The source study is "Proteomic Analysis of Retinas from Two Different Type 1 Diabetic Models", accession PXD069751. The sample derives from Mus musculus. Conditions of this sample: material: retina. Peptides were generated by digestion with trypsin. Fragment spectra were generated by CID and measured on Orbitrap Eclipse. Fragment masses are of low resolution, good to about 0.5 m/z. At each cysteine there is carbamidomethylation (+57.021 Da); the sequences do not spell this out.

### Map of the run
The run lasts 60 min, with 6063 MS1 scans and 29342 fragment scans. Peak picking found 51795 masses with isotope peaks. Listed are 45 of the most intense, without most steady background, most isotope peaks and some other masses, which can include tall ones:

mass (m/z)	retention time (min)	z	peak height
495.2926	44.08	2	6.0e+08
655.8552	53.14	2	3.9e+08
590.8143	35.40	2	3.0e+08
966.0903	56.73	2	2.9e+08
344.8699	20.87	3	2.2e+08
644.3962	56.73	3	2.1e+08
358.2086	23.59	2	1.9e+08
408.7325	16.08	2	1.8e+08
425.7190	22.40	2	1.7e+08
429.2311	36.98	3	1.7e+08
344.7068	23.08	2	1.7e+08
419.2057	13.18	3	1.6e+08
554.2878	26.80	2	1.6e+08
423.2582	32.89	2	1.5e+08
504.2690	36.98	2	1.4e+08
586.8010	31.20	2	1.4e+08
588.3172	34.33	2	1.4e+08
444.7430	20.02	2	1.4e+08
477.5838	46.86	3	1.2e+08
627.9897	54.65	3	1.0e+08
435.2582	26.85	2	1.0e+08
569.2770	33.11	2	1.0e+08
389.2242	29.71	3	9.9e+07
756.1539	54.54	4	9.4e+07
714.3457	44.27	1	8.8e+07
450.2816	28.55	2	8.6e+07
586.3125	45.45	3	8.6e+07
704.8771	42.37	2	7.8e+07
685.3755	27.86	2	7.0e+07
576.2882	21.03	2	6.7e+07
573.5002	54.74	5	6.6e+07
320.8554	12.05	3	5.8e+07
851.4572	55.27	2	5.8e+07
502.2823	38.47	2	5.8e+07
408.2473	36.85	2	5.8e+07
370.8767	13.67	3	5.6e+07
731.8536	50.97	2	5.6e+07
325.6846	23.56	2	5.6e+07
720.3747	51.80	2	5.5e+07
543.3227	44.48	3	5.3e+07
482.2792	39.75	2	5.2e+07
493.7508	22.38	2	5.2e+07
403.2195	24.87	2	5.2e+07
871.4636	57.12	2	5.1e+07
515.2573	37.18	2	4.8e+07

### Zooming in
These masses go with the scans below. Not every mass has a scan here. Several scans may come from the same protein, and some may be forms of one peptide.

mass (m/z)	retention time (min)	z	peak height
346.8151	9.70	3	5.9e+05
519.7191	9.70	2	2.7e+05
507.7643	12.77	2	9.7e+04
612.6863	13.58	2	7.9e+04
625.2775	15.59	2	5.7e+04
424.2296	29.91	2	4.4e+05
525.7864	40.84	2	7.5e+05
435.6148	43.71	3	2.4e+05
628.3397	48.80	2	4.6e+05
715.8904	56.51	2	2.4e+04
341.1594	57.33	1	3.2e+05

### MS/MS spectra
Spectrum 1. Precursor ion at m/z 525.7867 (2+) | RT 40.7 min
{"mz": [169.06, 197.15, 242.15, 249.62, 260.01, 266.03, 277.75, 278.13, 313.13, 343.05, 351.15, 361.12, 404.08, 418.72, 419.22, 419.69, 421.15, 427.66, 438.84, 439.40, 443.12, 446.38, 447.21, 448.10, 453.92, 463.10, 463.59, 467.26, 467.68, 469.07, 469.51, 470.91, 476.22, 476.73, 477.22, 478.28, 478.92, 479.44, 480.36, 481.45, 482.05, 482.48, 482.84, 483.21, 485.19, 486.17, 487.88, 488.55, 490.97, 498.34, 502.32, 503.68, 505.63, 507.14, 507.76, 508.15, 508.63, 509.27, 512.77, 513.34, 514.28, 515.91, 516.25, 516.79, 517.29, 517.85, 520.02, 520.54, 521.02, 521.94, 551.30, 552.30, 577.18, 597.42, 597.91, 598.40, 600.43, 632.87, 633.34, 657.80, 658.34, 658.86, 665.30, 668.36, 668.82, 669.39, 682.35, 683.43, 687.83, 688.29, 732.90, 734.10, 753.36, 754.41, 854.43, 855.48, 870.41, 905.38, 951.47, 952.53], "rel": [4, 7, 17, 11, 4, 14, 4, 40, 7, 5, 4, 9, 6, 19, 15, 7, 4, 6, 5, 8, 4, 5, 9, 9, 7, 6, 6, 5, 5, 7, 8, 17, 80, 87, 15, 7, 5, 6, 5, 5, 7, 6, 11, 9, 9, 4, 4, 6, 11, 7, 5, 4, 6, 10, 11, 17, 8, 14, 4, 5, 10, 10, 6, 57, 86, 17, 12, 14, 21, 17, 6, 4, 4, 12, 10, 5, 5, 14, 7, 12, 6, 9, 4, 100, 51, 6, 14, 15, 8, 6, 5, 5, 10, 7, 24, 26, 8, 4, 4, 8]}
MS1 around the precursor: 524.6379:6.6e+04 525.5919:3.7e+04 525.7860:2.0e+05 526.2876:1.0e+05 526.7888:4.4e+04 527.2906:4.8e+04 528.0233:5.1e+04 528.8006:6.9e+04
Peak assignments:
y(5) 551.30
y(6) +M 682.35
y(7) +A 753.36
y(8) +T 854.43
y(9) +P 951.47
y(9)++ 476.73
b(2) +VP 197.15
y(2)-H2O 242.15
y(6)-NH3 665.30
b(4)-H2O 351.15
a(2) 169.06
precursor-H2O++ 516.79
Best match: VPTAMFSGLK - 0.99
Source protein: Lipase (Lipo1, F6WYC8)

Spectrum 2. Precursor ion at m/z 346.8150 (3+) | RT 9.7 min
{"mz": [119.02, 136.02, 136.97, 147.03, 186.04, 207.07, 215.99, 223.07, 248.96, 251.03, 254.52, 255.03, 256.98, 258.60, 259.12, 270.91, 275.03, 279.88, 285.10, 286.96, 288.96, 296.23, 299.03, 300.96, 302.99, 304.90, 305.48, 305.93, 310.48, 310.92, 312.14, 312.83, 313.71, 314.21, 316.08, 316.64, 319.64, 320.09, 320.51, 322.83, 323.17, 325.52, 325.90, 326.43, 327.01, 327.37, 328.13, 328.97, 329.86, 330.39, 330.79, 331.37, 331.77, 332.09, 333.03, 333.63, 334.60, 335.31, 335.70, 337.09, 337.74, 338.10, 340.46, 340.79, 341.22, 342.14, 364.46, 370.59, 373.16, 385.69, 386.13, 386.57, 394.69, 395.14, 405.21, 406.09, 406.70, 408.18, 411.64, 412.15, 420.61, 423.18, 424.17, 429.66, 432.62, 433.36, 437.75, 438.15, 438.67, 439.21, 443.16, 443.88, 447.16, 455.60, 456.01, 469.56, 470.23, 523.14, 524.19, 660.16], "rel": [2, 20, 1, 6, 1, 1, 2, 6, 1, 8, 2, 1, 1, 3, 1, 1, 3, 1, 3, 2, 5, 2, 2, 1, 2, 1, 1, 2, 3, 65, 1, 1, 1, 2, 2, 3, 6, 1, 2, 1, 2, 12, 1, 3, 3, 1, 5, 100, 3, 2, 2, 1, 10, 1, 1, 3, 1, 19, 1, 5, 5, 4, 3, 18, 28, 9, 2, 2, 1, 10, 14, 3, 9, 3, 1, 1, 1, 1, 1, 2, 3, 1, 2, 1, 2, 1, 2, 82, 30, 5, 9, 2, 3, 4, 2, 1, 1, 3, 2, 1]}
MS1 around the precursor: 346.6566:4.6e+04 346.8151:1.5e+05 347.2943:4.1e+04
Peak assignments:
y(1) +K 147.03
y(4) +DM[+15.9949]N 523.14
y(6)++ +QH 394.69
y(7)++ +S 438.15
b(2) +YS 251.03
b(4)++ +QH 258.60
y(6)-H2O++ 385.69
a(2) 223.07
precursor-H2O+++ 341.22
imm. Y 136.02
Best match: YSQHDM[+15.9949]NK - 0.95
Source protein: Annexin A1 (Anxa1, P10107)

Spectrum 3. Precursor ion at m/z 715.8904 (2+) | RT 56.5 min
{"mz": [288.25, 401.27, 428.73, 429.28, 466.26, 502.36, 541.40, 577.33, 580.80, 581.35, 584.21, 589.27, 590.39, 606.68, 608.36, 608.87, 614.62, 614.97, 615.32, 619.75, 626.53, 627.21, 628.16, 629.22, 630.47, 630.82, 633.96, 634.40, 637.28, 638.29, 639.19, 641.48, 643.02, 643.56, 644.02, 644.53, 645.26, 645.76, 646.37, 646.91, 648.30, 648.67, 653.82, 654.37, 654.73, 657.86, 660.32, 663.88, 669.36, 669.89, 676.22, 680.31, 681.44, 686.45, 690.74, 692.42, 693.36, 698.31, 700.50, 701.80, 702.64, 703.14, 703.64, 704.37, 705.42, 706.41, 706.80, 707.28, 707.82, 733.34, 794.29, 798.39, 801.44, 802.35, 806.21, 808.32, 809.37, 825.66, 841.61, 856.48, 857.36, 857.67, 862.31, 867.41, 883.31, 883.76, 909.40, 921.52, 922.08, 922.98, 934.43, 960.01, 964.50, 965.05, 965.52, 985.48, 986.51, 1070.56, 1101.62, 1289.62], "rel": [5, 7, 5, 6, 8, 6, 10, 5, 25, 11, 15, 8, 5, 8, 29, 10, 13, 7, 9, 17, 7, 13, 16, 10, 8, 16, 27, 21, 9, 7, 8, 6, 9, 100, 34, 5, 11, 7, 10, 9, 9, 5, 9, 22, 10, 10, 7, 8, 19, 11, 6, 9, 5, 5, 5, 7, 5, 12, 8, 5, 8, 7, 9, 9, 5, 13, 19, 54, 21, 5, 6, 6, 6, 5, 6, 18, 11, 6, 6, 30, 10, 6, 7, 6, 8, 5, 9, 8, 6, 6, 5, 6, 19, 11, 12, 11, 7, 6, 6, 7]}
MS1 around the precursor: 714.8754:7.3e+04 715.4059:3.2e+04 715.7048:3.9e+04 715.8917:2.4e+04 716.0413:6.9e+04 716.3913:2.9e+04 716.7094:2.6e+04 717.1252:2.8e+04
Peak assignments:
y(2) +LR 288.25
y(3) +I 401.27
y(4) +T 502.36
y(5) +L 615.32
y(7)++ +EI 429.28
b(6) 703.14
b(7)-H2O 798.39
precursor-H2O++ 707.28
Best match: EEVSEEILTILR - 0.90
Source protein: Lipase (Lipo1, F6WYC8)

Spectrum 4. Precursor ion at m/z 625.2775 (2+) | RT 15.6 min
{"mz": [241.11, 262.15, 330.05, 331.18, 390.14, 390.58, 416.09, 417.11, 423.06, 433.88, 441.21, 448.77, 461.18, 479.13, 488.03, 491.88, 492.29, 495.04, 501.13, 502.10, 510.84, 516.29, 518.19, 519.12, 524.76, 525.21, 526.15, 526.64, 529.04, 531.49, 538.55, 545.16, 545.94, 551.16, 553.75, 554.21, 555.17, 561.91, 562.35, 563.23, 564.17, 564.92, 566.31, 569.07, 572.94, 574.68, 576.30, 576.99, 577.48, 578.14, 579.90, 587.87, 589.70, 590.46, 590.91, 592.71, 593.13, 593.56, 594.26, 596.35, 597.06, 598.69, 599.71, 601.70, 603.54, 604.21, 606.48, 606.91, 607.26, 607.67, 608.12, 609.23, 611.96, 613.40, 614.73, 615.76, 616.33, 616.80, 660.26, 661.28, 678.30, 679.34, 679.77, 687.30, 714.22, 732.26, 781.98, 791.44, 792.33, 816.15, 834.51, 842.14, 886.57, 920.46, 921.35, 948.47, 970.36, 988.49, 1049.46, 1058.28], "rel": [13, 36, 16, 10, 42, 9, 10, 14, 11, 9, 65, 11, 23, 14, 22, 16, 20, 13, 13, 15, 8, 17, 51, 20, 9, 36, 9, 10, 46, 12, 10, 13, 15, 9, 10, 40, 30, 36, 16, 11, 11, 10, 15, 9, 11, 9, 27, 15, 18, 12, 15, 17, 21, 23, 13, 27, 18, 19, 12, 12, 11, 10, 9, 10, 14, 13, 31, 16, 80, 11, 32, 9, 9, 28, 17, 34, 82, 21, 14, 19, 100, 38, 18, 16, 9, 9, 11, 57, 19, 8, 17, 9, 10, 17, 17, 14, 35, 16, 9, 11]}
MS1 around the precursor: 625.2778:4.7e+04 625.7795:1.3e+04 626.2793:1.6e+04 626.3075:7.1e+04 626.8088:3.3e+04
Peak assignments:
y(2) +SR 262.15
y(3) +Q 390.14
y(4) +Q 518.19
y(5) +C 678.30
y(6) +L 791.44
y(7) +E 920.46
y(8) +E 1049.46
y(8)++ 525.21
b(3) +EAE 330.05
b(6) +ELC 732.26
b(8) +QQ 988.49
b(4)-H2O 441.21
b(5)-H2O 554.21
b(6)-H2O 714.22
b(8)-H2O 970.36
precursor-H2O++ 616.33
y(4) 13C 519.12
y(5) 13C 679.34
y(6) 13C 792.33
Best match: EAEELCQQSR - 0.99
Source protein: Gap junction alpha-8 protein (Gja8, P28236)

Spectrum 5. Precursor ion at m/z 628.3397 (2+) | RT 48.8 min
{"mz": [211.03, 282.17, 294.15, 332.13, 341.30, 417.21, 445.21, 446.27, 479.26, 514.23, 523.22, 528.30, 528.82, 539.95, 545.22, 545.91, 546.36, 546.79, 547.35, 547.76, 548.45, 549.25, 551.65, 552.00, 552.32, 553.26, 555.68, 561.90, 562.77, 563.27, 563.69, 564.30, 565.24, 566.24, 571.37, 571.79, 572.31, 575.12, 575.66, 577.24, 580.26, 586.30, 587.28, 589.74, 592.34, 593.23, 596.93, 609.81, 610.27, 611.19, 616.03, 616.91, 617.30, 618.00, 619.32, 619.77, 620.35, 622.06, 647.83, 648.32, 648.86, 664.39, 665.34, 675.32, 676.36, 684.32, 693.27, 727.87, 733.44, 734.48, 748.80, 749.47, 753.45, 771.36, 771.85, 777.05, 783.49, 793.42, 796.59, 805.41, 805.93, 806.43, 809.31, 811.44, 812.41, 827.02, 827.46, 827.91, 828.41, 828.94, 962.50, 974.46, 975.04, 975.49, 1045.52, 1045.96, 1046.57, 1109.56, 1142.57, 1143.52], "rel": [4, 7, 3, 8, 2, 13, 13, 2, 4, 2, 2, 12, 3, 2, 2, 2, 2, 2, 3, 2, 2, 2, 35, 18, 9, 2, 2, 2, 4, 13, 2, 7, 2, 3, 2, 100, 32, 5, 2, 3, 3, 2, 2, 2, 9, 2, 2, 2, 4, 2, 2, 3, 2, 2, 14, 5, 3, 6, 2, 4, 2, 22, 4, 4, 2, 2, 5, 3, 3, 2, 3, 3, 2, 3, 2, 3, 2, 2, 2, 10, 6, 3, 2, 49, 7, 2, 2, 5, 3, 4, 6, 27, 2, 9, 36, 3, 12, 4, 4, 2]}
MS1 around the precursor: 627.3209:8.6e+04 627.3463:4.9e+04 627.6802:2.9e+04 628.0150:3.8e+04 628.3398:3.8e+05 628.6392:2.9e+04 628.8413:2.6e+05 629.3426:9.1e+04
Peak assignments:
y(2) +FK 294.15
y(5) +PTA 563.27
y(6) +T 664.39
y(7) +F 811.44
y(8) +Y 974.46
y(9) +A 1045.52
y(10) +P 1142.57
y(10)++ 571.79
b(3) +LPA 282.17
b(4) +Y 445.21
b(5) +F 592.34
b(6) +T 693.27
b(9) +PTA 962.50
b(10) +F 1109.56
y(7)-H2O 793.42
b(6)-H2O 675.32
a(4) 417.21
precursor-H2O++ 619.32
b(4) 13C 446.27
b(5) 13C 593.23
b(6)-H2O 13C 676.36
y(7) 13C 812.41
y(10) 13C 1143.52
Best match: LPAYFTPTAFK - 0.99
Source protein: Lipase (Lipo1, F6WYC8)

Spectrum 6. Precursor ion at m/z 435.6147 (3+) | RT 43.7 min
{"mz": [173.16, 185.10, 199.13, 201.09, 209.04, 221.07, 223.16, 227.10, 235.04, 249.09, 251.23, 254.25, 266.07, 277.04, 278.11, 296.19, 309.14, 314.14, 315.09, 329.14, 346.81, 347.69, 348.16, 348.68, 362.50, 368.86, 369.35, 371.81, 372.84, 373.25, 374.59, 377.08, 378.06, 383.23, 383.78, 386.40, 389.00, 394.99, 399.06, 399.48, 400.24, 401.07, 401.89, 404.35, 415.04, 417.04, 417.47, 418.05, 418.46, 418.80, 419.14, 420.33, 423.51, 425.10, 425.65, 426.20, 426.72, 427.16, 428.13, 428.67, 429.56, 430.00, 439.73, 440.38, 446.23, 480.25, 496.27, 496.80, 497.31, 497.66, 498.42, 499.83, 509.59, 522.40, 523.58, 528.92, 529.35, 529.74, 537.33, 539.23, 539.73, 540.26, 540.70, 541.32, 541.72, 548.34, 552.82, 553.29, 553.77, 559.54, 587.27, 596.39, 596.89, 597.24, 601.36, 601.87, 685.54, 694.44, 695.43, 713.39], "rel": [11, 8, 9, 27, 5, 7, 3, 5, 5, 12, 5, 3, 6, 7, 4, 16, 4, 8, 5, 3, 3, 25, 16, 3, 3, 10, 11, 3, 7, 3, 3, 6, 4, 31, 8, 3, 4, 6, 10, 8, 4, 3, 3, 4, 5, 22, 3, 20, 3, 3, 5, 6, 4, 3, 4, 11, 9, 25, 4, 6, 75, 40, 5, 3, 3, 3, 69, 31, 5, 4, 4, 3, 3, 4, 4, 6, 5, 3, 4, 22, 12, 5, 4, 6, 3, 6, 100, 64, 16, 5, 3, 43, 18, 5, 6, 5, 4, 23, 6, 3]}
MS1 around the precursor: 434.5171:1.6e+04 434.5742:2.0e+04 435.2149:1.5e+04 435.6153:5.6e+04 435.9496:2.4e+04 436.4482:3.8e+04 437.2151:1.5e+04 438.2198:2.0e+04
Peak assignments:
y(6) 694.44
y(6)++ 347.69
y(7)++ +A 383.23
y(9)++ +LI 496.27
y(10)++ +I 552.82
y(11)++ +S 596.39
b(2) +LS 201.09
b(3) +I 314.14
b(4) +L 427.16
b(3)-H2O 296.19
a(2) 173.16
precursor-H2O+++ 429.56
b(4) 13C 428.13
y(6) 13C 695.43
Best match: LSILIAPIHTVK - 0.99
Source protein: Lipase (Lipo1, F6WYC8)

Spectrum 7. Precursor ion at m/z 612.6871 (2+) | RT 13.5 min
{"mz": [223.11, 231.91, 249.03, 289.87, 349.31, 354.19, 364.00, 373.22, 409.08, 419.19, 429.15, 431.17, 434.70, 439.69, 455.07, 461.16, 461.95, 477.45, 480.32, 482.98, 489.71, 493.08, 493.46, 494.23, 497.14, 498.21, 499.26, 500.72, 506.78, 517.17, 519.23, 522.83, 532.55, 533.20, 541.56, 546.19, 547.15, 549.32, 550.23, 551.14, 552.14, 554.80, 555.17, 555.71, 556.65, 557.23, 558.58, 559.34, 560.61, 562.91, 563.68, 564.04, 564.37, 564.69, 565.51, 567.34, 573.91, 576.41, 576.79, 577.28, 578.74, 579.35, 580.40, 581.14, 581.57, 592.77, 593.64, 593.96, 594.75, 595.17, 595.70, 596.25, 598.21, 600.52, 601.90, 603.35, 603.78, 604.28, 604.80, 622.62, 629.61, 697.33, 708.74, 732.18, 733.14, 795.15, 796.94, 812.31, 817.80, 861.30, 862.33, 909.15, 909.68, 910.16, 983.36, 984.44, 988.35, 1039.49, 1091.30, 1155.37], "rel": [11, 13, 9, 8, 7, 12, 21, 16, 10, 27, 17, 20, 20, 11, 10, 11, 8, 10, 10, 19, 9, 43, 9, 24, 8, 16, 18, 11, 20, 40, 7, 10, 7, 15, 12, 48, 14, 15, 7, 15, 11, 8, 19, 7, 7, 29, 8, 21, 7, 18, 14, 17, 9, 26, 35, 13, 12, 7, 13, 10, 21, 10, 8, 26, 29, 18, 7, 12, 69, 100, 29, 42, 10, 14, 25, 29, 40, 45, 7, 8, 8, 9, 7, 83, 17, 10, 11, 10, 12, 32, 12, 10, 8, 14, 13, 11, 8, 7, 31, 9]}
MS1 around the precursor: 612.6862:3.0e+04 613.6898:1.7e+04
Peak assignments:
y(2) +DD 249.03
y(3) +D 364.00
y(4) +E 493.08
y(8) 909.15
b(4) 431.17
b(5) +D 546.19
b(7) +GE 732.18
b(8) +E 861.30
b(10) +DD 1091.30
precursor-H2O++ 603.78
b(5) 13C 547.15
b(7) 13C 733.14
b(8) 13C 862.33
Best match: DAEDDGEEDDD - 0.99
Source protein: Acidic leucine-rich nuclear phosphoprotein 32 family member E (Anp32e, P97822)

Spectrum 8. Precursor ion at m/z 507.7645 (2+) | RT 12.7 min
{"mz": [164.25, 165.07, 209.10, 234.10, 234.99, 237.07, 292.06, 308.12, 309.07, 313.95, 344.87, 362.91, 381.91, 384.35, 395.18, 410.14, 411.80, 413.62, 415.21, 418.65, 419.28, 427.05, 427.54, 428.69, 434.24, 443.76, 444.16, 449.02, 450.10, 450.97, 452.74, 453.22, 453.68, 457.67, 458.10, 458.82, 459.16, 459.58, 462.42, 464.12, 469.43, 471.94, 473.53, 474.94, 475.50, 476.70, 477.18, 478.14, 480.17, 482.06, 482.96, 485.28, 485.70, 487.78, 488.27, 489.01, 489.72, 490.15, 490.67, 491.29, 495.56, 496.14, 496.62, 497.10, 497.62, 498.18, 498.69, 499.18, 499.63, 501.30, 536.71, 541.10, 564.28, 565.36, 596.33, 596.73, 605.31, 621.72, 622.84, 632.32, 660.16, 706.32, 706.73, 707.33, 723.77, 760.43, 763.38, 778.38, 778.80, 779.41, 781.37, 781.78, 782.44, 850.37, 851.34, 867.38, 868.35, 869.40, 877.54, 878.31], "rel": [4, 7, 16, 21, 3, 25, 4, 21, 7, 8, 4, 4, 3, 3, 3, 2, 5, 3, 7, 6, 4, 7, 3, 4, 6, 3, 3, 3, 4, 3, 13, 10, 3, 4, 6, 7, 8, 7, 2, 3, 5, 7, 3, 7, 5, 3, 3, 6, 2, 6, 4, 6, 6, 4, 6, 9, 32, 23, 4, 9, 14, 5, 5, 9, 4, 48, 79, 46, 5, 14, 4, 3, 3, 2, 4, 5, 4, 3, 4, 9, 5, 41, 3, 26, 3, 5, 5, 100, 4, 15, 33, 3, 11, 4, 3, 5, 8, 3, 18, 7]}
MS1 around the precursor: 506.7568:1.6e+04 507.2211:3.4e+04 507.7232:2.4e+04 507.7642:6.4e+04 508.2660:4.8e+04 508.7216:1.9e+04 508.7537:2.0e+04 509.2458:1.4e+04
Peak assignments:
y(2) +SK 234.10
y(4) +TD 450.10
y(5) +N 564.28
y(7) +TL 778.38
y(8) +V 877.54
b(2) +HV 237.07
b(7) 781.37
b(8) +S 868.35
b(7)-H2O 763.38
b(8)-H2O 850.37
a(2) 209.10
precursor-H2O++ 498.69
b(8) 13C 869.40
Best match: HVTLNTDSK - 0.98
Source protein: a variant or close relative of Lipase (Lipo1, F6WYC8)

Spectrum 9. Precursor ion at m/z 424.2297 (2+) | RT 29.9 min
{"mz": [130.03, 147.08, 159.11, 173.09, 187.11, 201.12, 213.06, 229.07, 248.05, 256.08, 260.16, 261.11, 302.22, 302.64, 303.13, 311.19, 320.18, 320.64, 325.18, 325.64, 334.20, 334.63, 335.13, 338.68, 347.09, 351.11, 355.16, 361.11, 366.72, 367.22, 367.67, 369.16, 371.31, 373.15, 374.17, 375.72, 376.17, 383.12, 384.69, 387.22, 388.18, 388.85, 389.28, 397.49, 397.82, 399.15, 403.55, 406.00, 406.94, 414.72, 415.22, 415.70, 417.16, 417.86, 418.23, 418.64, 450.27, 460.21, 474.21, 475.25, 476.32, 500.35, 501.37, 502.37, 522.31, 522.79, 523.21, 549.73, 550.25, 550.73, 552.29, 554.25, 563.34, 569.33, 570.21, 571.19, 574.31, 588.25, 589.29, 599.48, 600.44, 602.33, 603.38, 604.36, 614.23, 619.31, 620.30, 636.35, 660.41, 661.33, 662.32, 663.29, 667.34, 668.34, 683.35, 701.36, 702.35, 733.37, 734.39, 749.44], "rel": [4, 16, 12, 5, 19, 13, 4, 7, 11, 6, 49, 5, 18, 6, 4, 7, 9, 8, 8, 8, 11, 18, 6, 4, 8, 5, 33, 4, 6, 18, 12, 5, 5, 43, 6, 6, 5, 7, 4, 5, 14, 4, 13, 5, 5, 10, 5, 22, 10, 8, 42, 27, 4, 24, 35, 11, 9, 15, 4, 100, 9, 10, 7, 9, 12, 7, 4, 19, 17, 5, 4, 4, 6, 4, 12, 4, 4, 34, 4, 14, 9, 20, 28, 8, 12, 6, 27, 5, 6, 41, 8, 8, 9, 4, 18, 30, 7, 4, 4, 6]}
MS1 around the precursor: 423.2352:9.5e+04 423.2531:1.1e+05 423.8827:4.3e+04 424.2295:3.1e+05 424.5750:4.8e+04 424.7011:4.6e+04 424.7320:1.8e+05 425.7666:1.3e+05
Peak assignments:
y(1) +K 147.08
y(2) +L 260.16
y(3) +K 388.18
y(4) +S 475.25
y(5) +E 604.36
y(6) +G 661.33
b(2) +EG 187.11
b(4) +GE 373.15
b(5) +S 460.21
b(6) +K 588.25
b(7) +L 701.36
y(1)-NH3 130.03
b(4)-H2O 355.16
b(6)-H2O 570.21
b(7)-H2O 683.35
a(2) 159.11
precursor-H2O++ 415.22
b(4) 13C 374.17
y(4) 13C 476.32
b(6) 13C 589.29
y(6) 13C 662.32
b(7) 13C 702.35
Best match: EGGESKLK - 0.99
Source protein: Neurobeachin like 1 (Nbeal1, E9PYP2)

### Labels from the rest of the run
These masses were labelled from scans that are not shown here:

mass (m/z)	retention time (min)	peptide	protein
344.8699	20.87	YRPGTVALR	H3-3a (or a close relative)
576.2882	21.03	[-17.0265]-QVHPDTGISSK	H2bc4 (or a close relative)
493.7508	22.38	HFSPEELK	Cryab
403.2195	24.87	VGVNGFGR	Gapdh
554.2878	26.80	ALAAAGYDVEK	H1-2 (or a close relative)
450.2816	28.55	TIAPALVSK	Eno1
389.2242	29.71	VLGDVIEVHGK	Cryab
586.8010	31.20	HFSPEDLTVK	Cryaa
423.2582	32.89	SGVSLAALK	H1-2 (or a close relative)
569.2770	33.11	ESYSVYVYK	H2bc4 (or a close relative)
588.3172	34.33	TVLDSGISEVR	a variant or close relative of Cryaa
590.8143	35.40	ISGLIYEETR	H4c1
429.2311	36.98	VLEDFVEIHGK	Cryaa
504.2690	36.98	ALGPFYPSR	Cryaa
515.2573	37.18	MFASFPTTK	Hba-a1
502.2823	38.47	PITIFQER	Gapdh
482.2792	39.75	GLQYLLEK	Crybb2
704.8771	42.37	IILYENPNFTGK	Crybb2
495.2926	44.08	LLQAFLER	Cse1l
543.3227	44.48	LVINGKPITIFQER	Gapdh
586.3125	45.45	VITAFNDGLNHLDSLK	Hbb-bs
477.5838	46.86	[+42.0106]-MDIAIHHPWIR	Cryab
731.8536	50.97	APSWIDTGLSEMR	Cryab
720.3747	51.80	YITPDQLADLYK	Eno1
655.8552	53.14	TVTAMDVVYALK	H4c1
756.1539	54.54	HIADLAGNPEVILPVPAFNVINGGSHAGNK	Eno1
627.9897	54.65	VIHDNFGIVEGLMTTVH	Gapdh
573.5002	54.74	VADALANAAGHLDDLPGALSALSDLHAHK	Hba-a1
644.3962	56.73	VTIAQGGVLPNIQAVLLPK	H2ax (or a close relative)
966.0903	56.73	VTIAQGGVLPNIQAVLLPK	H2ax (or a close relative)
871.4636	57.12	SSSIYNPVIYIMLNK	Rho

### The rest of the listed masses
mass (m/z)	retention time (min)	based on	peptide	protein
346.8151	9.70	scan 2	YSQHDM[+15.9949]NK	Anxa1
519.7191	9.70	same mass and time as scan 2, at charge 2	YSQHDM[+15.9949]NK	Anxa1
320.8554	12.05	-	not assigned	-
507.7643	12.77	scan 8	HVTLNTDSK	a variant or close relative of Lipo1
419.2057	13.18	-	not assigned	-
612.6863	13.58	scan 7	DAEDDGEEDDD	Anp32e
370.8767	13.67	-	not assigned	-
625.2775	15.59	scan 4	EAEELCQQSR	Gja8
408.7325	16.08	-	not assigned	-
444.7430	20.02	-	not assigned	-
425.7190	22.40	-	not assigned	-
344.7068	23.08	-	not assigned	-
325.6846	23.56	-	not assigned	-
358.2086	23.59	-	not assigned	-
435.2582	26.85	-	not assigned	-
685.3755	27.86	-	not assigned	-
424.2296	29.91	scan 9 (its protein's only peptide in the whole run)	EGGESKLK	Nbeal1 (rests on one peptide)
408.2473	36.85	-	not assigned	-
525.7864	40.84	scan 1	VPTAMFSGLK	Lipo1
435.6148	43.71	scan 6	LSILIAPIHTVK	Lipo1
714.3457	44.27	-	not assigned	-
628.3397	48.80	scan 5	LPAYFTPTAFK	Lipo1
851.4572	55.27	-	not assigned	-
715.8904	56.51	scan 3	EEVSEEILTILR	Lipo1
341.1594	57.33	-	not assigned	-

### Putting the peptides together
- Scans 1, 3, 5, 6 and 8: 5 peptides of Lipase (Lipo1, F6WYC8) or of its close relatives.